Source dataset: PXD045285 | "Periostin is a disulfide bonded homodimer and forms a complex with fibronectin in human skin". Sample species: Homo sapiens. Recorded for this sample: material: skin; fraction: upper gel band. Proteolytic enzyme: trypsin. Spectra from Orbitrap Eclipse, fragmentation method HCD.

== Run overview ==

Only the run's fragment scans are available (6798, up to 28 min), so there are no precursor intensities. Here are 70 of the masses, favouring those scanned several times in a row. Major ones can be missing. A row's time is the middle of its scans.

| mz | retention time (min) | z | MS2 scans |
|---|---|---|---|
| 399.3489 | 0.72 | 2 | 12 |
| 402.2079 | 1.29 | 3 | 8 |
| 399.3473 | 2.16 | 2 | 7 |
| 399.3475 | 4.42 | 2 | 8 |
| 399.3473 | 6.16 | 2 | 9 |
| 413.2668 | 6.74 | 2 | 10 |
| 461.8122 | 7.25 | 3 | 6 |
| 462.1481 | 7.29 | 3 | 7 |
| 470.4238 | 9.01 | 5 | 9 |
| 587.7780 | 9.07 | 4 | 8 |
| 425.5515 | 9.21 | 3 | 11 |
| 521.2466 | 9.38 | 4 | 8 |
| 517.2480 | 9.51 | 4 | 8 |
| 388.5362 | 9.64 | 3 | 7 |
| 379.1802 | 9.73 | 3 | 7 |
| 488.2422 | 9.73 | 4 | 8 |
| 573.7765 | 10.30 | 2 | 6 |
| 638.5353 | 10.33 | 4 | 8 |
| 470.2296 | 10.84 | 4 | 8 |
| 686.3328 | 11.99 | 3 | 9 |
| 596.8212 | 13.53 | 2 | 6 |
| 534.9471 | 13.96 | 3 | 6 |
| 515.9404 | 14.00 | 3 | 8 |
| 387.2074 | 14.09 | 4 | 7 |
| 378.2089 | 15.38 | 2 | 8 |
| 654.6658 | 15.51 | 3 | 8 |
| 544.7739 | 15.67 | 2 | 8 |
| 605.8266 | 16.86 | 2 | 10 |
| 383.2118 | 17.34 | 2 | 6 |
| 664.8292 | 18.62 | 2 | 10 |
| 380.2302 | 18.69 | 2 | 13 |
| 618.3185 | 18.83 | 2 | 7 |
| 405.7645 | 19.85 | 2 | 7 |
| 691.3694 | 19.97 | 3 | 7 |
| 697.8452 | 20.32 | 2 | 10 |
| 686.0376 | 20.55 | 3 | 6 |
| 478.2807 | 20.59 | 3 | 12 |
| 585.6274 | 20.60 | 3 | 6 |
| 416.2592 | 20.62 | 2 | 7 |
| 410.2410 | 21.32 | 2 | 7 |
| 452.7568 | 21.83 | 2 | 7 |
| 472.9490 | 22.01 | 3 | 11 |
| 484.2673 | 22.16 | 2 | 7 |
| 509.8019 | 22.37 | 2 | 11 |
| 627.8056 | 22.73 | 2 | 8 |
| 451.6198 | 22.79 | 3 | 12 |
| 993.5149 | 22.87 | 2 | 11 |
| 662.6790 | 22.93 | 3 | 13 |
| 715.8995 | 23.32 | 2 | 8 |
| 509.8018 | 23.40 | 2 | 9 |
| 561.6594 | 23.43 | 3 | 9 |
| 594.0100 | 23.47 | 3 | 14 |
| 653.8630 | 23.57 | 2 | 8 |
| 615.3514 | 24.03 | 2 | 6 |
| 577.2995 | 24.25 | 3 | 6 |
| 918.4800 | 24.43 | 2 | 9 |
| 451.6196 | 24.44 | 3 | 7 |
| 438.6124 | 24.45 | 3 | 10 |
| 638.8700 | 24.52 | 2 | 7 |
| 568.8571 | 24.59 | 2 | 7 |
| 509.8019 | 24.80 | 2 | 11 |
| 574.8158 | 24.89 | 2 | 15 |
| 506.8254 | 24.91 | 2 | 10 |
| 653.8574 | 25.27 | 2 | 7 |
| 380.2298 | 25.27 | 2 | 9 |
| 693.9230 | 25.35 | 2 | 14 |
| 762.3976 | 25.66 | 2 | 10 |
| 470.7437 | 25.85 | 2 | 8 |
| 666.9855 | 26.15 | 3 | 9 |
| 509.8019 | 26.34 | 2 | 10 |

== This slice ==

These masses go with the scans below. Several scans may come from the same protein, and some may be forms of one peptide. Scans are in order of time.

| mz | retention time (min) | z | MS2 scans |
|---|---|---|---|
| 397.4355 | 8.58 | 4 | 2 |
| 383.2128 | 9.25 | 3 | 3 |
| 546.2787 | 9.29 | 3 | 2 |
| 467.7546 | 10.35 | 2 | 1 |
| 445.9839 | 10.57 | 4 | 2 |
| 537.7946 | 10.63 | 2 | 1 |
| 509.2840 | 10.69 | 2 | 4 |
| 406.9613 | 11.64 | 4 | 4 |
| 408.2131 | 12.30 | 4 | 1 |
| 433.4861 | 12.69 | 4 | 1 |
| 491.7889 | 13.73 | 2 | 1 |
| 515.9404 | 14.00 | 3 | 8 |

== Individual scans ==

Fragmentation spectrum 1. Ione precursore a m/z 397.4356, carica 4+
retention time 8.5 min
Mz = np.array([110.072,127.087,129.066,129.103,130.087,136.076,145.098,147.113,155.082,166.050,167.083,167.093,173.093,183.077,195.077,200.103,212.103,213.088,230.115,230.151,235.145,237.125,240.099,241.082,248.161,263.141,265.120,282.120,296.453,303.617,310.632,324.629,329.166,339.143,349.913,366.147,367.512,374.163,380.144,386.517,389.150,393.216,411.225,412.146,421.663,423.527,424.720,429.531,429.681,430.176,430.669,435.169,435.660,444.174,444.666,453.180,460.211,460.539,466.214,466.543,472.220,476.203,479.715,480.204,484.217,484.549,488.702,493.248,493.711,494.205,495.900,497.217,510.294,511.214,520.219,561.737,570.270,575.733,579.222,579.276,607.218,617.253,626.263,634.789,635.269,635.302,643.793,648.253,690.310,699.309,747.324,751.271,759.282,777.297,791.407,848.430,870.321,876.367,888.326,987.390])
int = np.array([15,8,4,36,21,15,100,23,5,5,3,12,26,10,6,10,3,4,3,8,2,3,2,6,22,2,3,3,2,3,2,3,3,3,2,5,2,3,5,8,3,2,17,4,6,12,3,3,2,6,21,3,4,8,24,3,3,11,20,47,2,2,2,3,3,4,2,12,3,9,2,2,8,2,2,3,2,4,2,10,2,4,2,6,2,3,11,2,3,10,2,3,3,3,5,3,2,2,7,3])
Top hit: TAQEGDHGSH[Carbamidomethyl]VYTK, probability 0.70
Peak identities:
immonium H	110.07
y1-H2O	129.10
y1-NH3	130.09
immonium Y	136.08
a2	145.10
y1	147.11
b2-H2O	155.08
b2	173.09
int. AQ	200.10
y2-H2O	230.15
int. VY-CO	235.15
int. YT-CO	237.13
y2	248.16
int. VY	263.14
int. YT	265.12
int. SH[Carbamidomethyl]	282.12
y8^3	329.17
int. GSH[Carbamidomethyl]	339.14
y9^3	367.51
y10^3	386.52
y3-H2O	393.22
y3	411.23
y7^2	424.72
y11^3	429.53
y12^3	472.22
int. HGSH[Carbamidomethyl]	476.20
y8^2	493.25
y13^3	495.90
y4	510.29
y10-H2O^2	570.27
y10^2	579.28
y11-H2O^2	634.79
y11^2	643.79
y12-NH3^2	699.31
y6	791.41
y7	848.43

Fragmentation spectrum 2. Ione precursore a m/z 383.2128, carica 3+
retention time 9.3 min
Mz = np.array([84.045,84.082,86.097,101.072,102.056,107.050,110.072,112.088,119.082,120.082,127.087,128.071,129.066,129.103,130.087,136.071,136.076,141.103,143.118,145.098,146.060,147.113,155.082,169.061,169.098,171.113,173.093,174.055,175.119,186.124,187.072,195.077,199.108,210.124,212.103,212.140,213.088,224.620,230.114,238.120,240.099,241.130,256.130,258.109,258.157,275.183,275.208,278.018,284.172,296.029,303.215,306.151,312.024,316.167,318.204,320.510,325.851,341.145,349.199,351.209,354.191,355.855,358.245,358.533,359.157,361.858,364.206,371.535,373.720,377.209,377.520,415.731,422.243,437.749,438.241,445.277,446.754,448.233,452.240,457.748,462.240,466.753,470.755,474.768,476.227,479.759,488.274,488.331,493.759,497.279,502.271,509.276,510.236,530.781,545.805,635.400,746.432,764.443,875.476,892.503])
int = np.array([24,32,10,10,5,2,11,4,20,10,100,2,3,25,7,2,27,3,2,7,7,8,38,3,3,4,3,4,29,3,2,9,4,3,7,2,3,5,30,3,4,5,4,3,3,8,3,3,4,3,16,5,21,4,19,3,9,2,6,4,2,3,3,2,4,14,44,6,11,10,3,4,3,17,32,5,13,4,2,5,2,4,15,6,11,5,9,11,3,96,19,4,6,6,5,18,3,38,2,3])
Top hit: GPTQEFK[Carbamidomethyl]KR, probability 0.75
Peak identities:
immonium E-H2O	84.05
immonium K-NH3	84.08
immonium Q	101.07
immonium E	102.06
immonium R-NH3	112.09
immonium F	120.08
a2	127.09
b2	155.08
int. PT-CO	171.11
y1	175.12
int. PT	199.11
int. TQ-H2O	212.10
int. TQ	230.11
b3-H2O	238.12
int. QE-H2O	240.10
b3	256.13
int. QE	258.11
y2	303.22
y4^2	318.20
int. TQE-H2O	341.15
int. TQE	359.16
y8^3	364.21
y5-H2O^2	373.72
parent-H2O^3	377.21
y6-H2O^2	437.75
y6-NH3^2	438.24
y6^2	446.75
y7-H2O^2	488.27
y3	488.33
y7^2	497.28
y8^2	545.81
y4	635.40
y5-H2O	746.43
y5	764.44
y6-NH3	875.48
y6	892.50

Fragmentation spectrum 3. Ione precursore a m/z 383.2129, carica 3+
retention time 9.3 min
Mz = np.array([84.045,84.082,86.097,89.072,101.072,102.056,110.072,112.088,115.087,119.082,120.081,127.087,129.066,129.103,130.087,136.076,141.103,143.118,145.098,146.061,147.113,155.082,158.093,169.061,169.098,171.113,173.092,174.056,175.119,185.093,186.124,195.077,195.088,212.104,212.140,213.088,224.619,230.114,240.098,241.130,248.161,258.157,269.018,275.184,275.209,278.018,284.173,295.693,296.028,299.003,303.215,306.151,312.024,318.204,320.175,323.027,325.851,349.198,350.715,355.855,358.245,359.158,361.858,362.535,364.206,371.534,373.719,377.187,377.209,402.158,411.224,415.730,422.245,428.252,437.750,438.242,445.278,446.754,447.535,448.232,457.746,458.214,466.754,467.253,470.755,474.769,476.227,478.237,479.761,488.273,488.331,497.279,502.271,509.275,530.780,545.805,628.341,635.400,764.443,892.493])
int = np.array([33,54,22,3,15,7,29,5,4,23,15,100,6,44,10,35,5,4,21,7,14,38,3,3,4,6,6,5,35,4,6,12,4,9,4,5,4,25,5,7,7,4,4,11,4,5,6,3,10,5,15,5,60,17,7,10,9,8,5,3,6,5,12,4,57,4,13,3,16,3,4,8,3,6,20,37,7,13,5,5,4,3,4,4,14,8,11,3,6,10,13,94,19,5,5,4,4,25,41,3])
Top hit: GPTQEFK[Carbamidomethyl]KR, probability 0.75
Peak identities:
immonium E-H2O	84.05
immonium K-NH3	84.08
immonium Q	101.07
immonium E	102.06
immonium R-NH3	112.09
immonium F	120.08
a2	127.09
b2	155.08
y1-NH3	158.09
y1	175.12
y2	303.22
y4^2	318.20
int. TQE	359.16
y8^3	364.21
y5-H2O^2	373.72
parent-H2O^3	377.21
y6-H2O^2	437.75
y6-NH3^2	438.24
y6^2	446.75
y7-H2O^2	488.27
y3	488.33
y7^2	497.28
y8^2	545.81
y4	635.40
y5	764.44

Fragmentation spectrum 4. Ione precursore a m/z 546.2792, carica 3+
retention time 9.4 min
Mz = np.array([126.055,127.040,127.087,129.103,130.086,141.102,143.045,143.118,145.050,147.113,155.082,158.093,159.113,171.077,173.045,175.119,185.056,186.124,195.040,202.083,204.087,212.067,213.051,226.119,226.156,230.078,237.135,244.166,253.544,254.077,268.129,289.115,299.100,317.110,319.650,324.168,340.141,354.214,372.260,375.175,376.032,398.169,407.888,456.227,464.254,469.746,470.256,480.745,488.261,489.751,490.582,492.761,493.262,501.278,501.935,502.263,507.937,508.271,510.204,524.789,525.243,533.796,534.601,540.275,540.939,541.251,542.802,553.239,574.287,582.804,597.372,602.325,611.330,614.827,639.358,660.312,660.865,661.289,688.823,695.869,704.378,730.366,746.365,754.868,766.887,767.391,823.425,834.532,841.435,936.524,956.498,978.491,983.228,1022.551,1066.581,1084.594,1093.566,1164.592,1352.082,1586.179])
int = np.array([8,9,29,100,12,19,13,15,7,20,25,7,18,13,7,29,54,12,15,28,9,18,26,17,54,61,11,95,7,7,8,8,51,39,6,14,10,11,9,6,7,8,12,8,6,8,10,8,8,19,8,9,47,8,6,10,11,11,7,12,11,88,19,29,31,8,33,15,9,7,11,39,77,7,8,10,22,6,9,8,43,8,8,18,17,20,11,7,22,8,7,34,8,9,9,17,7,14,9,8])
Top hit: DNSVHW[Oxidation]ERPQKPK, probability 0.70
Peak identities:
y1-H2O	129.10
y1-NH3	130.09
y1	147.11
a2	202.08
b2-H2O	212.07
b2-NH3	213.05
int. PQ	226.12
y2-H2O	226.16
b2	230.08
int. VH	237.14
y2	244.17
a3	289.12
b3-H2O	299.10
b3	317.11
int. SVH	324.17
int. HW[Oxidation]	340.14
int. PQK	354.21
y3	372.26
b4-H2O	398.17
y12^3	507.94
y12^3 13C	508.27
a5	525.24
y8-H2O^2	533.80
parent-H2O^3	540.28
y8^2	542.80
b5	553.24
y5	597.37
y9-H2O^2	602.33
y9^2	611.33
y10^2	660.87
b11-NH3^2	688.82
y11-NH3^2	695.87
y11^2	704.38
y8-H2O	1066.58
y8	1084.59

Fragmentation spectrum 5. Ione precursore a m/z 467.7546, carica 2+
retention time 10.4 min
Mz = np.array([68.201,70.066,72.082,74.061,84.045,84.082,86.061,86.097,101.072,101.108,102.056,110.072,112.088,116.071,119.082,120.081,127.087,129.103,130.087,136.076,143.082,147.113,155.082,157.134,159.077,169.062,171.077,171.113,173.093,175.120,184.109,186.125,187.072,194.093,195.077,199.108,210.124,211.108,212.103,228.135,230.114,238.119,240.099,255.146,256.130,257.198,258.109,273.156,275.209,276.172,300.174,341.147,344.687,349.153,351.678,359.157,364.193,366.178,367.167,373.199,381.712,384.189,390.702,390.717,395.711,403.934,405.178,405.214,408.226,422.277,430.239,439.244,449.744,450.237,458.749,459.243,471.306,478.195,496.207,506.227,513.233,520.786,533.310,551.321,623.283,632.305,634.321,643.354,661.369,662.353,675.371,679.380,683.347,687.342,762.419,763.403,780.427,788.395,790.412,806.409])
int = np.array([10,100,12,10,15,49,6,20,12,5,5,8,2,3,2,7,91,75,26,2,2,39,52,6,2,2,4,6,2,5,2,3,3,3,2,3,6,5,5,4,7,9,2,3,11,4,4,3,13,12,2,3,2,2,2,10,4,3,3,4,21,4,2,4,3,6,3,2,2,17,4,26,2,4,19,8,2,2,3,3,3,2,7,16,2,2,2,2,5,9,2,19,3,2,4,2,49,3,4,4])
Top hit: GPTQEFKK, probability 0.99
Peak identities:
immonium P	70.07
immonium T	74.06
immonium E-H2O	84.05
immonium K-NH3	84.08
immonium Q	101.07
immonium K	101.11
immonium E	102.06
immonium F	120.08
a2	127.09
y1-H2O	129.10
y1-NH3	130.09
y1	147.11
b2	155.08
int. PT-CO	171.11
int. PT	199.11
int. TQ-H2O	212.10
a3	228.14
int. TQ	230.11
b3-H2O	238.12
int. QE-H2O	240.10
b3	256.13
y2-H2O	257.20
int. QE	258.11
y2	275.21
int. FK	276.17
int. TQE-H2O	341.15
int. TQE	359.16
b4-H2O	366.18
b4-NH3	367.17
y6-H2O^2	381.71
b4	384.19
y6^2	390.72
int. QEF	405.18
int. EFK	405.21
y3	422.28
y7-H2O^2	430.24
y7^2	439.24
parent-H2O^2	458.75
parent-NH3^2	459.24
b5-NH3	496.21
int. TQEF	506.23
b5	513.23
y4-H2O	533.31
y4	551.32
y5-H2O	661.37
y5-NH3	662.35
y5	679.38
y6-H2O	762.42
y6-NH3	763.40
y6	780.43
b7	788.40

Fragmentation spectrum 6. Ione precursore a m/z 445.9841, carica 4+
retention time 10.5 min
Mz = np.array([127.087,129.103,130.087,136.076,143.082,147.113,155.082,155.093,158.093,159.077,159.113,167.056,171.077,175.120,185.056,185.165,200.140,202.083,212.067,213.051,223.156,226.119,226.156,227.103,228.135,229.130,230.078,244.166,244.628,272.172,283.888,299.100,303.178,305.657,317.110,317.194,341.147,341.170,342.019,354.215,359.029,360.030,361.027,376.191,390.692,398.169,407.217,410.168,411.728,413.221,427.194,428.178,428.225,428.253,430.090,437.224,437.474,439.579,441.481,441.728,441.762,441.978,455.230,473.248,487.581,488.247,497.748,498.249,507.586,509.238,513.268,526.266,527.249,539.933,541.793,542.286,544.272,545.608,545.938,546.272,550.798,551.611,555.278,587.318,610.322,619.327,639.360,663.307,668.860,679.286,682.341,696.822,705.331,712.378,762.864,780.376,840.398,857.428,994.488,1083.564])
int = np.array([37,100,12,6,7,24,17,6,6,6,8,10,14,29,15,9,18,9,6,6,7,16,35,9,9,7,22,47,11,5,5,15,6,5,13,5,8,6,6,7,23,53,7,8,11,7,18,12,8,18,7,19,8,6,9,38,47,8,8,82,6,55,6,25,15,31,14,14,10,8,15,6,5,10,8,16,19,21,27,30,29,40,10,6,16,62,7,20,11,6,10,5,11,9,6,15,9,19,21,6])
Top hit: KDNSVHW[Dioxidation]ERPQKPK, probability 0.90
Peak identities:
y1-H2O	129.10
y1-NH3	130.09
y1	147.11
b3-NH3^2	171.08
b2-H2O	226.12
y2-H2O	226.16
b2-NH3	227.10
y2	244.17
int. DNS-H2O	299.10
int. DNS	317.11
b3-NH3	341.15
b6^2	341.17
int. PQK	354.22
y9^3	413.22
b4-H2O	427.19
b4-NH3	428.18
parent-H2O^4	441.48
parent-NH3^4	441.73
y7^2	441.76
parent-NH3^4 13C	441.98
y12^3	513.27
b5-H2O	526.27
b5-NH3	527.25
y8-H2O^2	541.79
y8-NH3^2	542.29
b5	544.27
b13^3	545.61
b13^3 13C	545.94
b13^3 13C2	546.27
y8^2	550.80
y13^3	551.61
y9-H2O^2	610.32
y9^2	619.33
y10^2	668.86
b11-NH3^2	696.82
b11^2	705.33
y11^2	712.38
y8-NH3	1083.56

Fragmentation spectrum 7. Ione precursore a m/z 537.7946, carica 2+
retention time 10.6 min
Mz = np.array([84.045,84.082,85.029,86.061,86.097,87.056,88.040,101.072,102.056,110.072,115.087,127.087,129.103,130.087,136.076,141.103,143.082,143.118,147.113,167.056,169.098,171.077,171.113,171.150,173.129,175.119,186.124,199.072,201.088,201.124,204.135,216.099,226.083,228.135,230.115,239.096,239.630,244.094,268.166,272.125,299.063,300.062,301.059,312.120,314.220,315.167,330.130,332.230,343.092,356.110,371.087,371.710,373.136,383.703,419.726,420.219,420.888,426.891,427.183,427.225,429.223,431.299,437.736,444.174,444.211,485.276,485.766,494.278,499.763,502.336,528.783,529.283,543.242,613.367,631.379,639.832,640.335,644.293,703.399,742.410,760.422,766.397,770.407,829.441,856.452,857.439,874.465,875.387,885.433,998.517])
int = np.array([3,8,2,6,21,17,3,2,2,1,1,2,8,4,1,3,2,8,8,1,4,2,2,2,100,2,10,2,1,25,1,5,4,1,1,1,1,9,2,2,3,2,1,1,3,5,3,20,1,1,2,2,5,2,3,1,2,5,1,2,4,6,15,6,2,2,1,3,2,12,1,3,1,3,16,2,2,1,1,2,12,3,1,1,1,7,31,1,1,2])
Top hit: SLNEEAVK[Carbamidomethyl]K, probability 0.75
Peak identities:
immonium E-H2O	84.05
immonium K-NH3	84.08
immonium L/I	86.10
immonium N	87.06
immonium E	102.06
y1-H2O	129.10
y1-NH3	130.09
int. AV-CO	143.12
y1	147.11
int. AV	171.11
a2	173.13
int. EA	201.09
b2	201.12
int. NE-CO	216.10
int. NE-H2O	226.08
int. LN	228.14
int. NE	244.09
int. EEA-H2O	312.12
y2-H2O	314.22
b3	315.17
int. EEA	330.13
y2	332.23
y6-H2O^2	371.71
int. NEE	373.14
b4-NH3	427.18
y7-NH3^2	429.22
y3	431.30
y7^2	437.74
int. NEEA	444.17
b4	444.21
y8-H2O^2	485.28
y8-NH3^2	485.77
y8^2	494.28
y4	502.34
parent-NH3^2	529.28
y5-H2O	613.37
y5	631.38
b6	644.29
y6-H2O	742.41
y6	760.42
y7-H2O	856.45
y7-NH3	857.44
y7	874.47

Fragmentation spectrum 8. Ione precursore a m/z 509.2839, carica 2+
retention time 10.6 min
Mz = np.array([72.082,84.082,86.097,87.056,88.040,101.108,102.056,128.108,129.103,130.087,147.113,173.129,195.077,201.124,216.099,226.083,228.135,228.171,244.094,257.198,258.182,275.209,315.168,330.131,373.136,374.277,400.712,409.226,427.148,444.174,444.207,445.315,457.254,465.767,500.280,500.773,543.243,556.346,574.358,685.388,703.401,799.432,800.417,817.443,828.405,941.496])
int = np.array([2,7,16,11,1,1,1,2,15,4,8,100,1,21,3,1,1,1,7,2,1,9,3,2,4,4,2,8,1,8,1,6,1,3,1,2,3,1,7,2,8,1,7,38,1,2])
Top hit: SLNEEAVKK, probability 0.99
Peak identities:
immonium V	72.08
immonium K-NH3	84.08
immonium L/I	86.10
immonium N	87.06
immonium K	101.11
immonium E	102.06
y1-H2O	129.10
y1-NH3	130.09
y1	147.11
a2	173.13
b2	201.12
int. NE-CO	216.10
int. NE-H2O	226.08
int. LN	228.14
int. VK	228.17
int. NE	244.09
y2-H2O	257.20
y2-NH3	258.18
y2	275.21
b3	315.17
int. EEA	330.13
int. NEE	373.14
y3	374.28
y7-NH3^2	400.71
y7^2	409.23
int. NEEA	444.17
b4	444.21
y4	445.32
y8-NH3^2	457.25
y8^2	465.77
parent-H2O^2	500.28
parent-NH3^2	500.77
y5-H2O	556.35
y5	574.36
y6-H2O	685.39
y6	703.40
y7-H2O	799.43
y7-NH3	800.42
y7	817.44

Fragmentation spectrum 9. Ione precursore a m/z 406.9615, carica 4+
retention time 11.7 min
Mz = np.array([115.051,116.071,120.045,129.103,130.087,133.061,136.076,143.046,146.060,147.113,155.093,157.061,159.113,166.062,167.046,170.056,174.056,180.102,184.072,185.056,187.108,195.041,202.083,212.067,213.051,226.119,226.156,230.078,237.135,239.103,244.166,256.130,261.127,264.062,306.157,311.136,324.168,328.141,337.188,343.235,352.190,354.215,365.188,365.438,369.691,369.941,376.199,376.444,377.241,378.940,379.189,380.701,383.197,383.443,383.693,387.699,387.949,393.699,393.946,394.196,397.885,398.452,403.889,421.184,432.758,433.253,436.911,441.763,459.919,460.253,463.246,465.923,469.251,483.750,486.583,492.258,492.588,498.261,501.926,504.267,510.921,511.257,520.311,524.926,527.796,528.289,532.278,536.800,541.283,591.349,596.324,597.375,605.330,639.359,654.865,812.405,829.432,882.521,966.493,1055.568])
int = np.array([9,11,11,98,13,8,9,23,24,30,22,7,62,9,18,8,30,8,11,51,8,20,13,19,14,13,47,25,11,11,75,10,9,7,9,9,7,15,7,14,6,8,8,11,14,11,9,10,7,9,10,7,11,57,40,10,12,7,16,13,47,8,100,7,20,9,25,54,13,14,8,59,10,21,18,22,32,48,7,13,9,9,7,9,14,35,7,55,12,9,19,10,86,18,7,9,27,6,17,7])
Compared with scan 6, this peptide measures about 156.09 Da lighter. The peaks in common include scan 6's y1, y2 and y7^2.
Top hit: DNSVHW[Trp->Kynurenin]ERPQKPK, probability 0.90
Peak identities:
y1-H2O	129.10
y1-NH3	130.09
y1	147.11
a2	202.08
b2-H2O	212.07
b2-NH3	213.05
y2-H2O	226.16
b2	230.08
y2	244.17
int. SVH-H2O	306.16
int. SVH	324.17
int. PQK	354.22
y6^2	377.24
y9^3	403.89
y7-H2O^2	432.76
y7-NH3^2	433.25
y10^3	436.91
y7^2	441.76
y11^3	465.92
y8-H2O^2	527.80
y8-NH3^2	528.29
y8^2	536.80
y9-H2O^2	596.32
y5	597.38
y9^2	605.33
y10^2	654.87
y7	882.52
y8-NH3	1055.57

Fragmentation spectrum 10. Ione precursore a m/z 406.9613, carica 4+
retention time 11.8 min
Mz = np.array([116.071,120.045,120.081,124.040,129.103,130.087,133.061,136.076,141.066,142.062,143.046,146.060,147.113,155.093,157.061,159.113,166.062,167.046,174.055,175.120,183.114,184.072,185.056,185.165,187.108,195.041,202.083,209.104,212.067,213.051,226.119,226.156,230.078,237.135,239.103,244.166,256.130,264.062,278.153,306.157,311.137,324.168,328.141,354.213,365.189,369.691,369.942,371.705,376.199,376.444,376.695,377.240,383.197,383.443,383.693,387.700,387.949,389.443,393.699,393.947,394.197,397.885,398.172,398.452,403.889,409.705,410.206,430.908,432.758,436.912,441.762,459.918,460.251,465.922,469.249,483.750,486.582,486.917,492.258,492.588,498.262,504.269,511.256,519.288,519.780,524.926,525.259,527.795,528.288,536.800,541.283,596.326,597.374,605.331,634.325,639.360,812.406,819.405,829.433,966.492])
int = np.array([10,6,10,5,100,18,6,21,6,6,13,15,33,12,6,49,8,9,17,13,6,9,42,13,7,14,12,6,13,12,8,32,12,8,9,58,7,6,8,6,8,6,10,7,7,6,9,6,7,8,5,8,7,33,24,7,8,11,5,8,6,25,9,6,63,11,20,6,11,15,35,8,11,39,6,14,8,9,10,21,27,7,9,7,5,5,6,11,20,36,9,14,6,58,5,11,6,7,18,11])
The same precursor as scan 9 and at about the same time. Shared peaks include scan 9's y5, y6^2, y7^2, y8^2, y9^2, y9^3, y10^3 and y11^3.
Top hit: DNSVHW[Trp->Kynurenin]ERPQKPK, probability 0.90
Peak identities:
y1-H2O	129.10
y1-NH3	130.09
y1	147.11
a2	202.08
b2-H2O	212.07
b2-NH3	213.05
y2-H2O	226.16
b2	230.08
y2	244.17
int. SVH-H2O	306.16
int. SVH	324.17
int. PQK	354.21
y6^2	377.24
b4-H2O	398.17
y9^3	403.89
y7-H2O^2	432.76
y10^3	436.91
y7^2	441.76
y11^3	465.92
y8-H2O^2	527.80
y8-NH3^2	528.29
y8^2	536.80
y9-H2O^2	596.33
y5	597.37
y9^2	605.33

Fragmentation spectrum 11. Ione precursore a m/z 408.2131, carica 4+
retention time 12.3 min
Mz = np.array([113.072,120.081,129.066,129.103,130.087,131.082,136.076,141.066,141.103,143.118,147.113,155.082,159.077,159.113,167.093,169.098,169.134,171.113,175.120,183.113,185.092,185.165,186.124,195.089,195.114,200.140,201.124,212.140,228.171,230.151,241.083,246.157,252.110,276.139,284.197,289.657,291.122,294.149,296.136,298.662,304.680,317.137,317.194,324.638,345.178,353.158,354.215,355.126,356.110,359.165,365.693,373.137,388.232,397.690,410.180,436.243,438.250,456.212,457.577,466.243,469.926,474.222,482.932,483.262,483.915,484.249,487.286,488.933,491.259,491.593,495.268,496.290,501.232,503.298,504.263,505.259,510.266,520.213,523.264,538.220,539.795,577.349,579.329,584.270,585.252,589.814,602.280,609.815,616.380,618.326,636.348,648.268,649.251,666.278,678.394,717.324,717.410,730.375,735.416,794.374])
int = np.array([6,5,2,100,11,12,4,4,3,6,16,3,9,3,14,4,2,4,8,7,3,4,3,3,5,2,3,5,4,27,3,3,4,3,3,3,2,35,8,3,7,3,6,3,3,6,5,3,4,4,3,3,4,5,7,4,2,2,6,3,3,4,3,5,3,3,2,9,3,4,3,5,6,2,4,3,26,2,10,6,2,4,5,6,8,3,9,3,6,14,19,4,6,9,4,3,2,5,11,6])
Top hit: unidentified

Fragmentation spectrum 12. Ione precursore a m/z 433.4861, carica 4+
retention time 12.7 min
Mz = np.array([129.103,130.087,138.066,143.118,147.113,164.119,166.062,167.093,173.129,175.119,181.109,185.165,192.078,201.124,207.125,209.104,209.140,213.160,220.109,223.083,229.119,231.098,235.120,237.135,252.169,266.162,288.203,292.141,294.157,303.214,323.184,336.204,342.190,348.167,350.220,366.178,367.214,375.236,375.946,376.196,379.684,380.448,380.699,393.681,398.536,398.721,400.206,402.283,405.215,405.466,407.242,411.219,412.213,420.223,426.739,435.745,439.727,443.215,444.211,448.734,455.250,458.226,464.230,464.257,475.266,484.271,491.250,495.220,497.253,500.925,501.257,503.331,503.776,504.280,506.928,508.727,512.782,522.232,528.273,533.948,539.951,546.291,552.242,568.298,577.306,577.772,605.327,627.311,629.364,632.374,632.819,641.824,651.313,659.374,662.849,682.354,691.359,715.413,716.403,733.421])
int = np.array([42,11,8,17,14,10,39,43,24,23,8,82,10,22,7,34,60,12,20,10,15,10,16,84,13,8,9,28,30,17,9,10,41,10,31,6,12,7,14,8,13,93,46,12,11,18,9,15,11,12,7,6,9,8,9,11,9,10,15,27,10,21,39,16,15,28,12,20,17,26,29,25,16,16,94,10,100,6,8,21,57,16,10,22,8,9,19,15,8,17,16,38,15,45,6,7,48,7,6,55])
Top hit: LVHVEEPH[Carbamidomethyl]TETVRK, probability 0.70
Peak identities:
y1-H2O	129.10
y1-NH3	130.09
y1	147.11
a2	185.17
b2	213.16
y4^2	252.17
y2	303.21
int. VHV	336.20
y8^3	342.19
int. HVE-H2O	348.17
b3	350.22
int. HVE	366.18
y6^2	367.21
y12^4	380.45
y12^4 13C	380.70
y3	402.28
y13^4	405.22
y13^4 13C	405.47
y7-H2O^2	455.25
y7^2	464.26
int. HVEE	495.22
y4	503.33
y8-H2O^2	503.78
y8-H2O^2 13C	504.28
y12^3	506.93
y8^2	512.78
int. EPH[Carbamidomethyl]T	522.23
y13^3	539.95
y9-H2O^2	568.30
y9^2	577.31
y5	632.37
y10-H2O^2	632.82
y10^2	641.82
y11-H2O^2	682.35
y11^2	691.36
y6-H2O	715.41
y6-NH3	716.40
y6	733.42

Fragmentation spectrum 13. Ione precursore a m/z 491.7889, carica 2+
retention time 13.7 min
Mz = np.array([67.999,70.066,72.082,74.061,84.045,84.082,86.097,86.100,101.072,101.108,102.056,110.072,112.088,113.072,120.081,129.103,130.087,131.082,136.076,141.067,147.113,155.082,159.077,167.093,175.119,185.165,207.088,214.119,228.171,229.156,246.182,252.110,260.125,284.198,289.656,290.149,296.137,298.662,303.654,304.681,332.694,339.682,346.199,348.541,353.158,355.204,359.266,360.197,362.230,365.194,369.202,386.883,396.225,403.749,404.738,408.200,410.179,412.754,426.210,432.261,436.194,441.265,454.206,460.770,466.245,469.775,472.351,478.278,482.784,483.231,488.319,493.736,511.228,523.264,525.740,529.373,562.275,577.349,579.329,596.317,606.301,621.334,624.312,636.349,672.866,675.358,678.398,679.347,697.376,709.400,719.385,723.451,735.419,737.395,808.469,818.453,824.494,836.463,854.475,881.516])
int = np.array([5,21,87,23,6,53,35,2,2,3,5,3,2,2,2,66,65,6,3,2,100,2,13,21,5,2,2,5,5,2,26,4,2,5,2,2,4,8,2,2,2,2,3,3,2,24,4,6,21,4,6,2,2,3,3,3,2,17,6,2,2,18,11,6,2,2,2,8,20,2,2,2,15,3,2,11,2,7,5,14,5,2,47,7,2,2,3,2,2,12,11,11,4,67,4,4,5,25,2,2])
Top hit: TGTH[Carbamidomethyl]GLLVK, probability 0.90
Peak identities:
immonium V	72.08
a1	74.06
immonium K-NH3	84.08
immonium L/I	86.10
immonium K	101.11
immonium H	110.07
y1-H2O	129.10
y1-NH3	130.09
a2	131.08
b2-H2O	141.07
y1	147.11
b2	159.08
y2-H2O	228.17
y2-NH3	229.16
y2	246.18
int. H[Carbamidomethyl]G	252.11
b3	260.13
int. GLL	284.20
int. TH[Carbamidomethyl]	296.14
b6-H2O^2	303.65
int. GTH[Carbamidomethyl]	353.16
y3	359.27
b7-H2O^2	360.20
y6^2	362.23
int. H[Carbamidomethyl]GL	365.19
b7^2	369.20
y7-H2O^2	403.75
int. GTH[Carbamidomethyl]G	410.18
y7^2	412.75
a4	426.21
y8-H2O^2	432.26
b4-H2O	436.19
y8^2	441.27
b4	454.21
int. TH[Carbamidomethyl]GL	466.25
y4	472.35
int. H[Carbamidomethyl]GLL	478.28
parent-H2O^2	482.78
a5	483.23
b5	511.23
y5	529.37
a6	596.32
b6-H2O	606.30
b6	624.31
a7	709.40
b7-H2O	719.39
y6	723.45
b7	737.40
a8	808.47
b8-H2O	818.45
y7	824.49
b8	836.46
y8	881.52

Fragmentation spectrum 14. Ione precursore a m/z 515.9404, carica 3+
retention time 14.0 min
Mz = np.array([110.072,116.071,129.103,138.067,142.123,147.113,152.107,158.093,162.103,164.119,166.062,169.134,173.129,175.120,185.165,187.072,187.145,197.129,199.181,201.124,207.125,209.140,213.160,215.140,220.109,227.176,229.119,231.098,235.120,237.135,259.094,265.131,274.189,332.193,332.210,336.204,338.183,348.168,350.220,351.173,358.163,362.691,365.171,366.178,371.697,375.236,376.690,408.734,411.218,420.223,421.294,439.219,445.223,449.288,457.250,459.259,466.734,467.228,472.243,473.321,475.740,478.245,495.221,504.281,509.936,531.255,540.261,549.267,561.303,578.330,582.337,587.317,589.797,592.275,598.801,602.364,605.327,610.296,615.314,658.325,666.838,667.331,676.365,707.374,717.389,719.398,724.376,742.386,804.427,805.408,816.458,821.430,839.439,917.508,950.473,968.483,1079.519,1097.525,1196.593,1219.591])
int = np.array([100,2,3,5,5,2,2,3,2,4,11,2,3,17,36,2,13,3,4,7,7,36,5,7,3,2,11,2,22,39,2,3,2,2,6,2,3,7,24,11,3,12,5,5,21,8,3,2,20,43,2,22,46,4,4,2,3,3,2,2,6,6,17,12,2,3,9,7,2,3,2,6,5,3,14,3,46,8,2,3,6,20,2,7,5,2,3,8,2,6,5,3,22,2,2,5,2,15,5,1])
Top hit: LVHVEEPHTETVR, probability 0.99
Peak identities:
immonium H	110.07
y1-NH3	158.09
int. TV-CO	173.13
y1	175.12
a2	185.17
int. TV	201.12
int. PH-CO	207.13
int. VH-CO	209.14
b2	213.16
int. VE	229.12
int. TE	231.10
int. PH	235.12
int. VH	237.14
int. EE	259.09
y2	274.19
b3-H2O	332.21
int. VHV	336.20
int. HVE-H2O	348.17
b3	350.22
int. VEE	358.16
y6-H2O^2	362.69
int. HVE	366.18
y6^2	371.70
y3	375.24
y7-H2O^2	411.22
y7^2	420.22
a4	421.29
y11^3	445.22
b4	449.29
y8-H2O^2	475.74
y12^3	478.25
int. HVEE	495.22
y4	504.28
parent-H2O^3	509.94
y9-H2O^2	540.26
y9^2	549.27
b5	578.33
y5-H2O	587.32
y10-H2O^2	589.80
y10^2	598.80
y5	605.33
y11-H2O^2	658.33
y11^2	667.33
b6	707.37
y6-H2O	724.38
y6	742.39
b7	804.43
y7-H2O	821.43
y7	839.44
y8-H2O	950.47
y8	968.48
y9-H2O	1079.52
y9	1097.53
y10	1196.59

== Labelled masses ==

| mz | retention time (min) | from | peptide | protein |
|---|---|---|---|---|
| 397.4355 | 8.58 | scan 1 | TAQEGDHGSH[Carbamidomethyl]VYTK (uncertain) | A2M, if the peptide is right |
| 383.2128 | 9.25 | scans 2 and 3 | GPTQEFK[Carbamidomethyl]KR (uncertain) | A2M, if the peptide is right |
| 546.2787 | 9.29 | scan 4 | DNSVHW[Oxidation]ERPQKPK (uncertain) | A2M, if the peptide is right |
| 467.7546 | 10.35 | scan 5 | GPTQEFKK | A2M |
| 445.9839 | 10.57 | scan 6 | KDNSVHW[Dioxidation]ERPQKPK | A2M |
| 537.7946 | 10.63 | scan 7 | SLNEEAVK[Carbamidomethyl]K (uncertain) | A2M, if the peptide is right |
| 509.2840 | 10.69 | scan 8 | SLNEEAVKK | A2M |
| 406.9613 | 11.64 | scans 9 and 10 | DNSVHW[Trp->Kynurenin]ERPQKPK | A2M |
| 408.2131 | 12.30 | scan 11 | no label | - |
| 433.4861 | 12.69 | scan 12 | LVHVEEPH[Carbamidomethyl]TETVRK (uncertain) | A2M, if the peptide is right |
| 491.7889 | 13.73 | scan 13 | TGTH[Carbamidomethyl]GLLVK | A2M |
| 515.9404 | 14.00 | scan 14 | LVHVEEPHTETVR | A2M |

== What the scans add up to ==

- Scans 5, 6, 8, 9, 10, 13 and 14: 6 peptides of Alpha-2-macroglobulin (A2M, P01023). These scans cover residues 109-116, 508-516, 720-732 and 1169-1190 of its 1474 residues. Scans 1, 2, 3, 4, 7 and 12 may belong here too.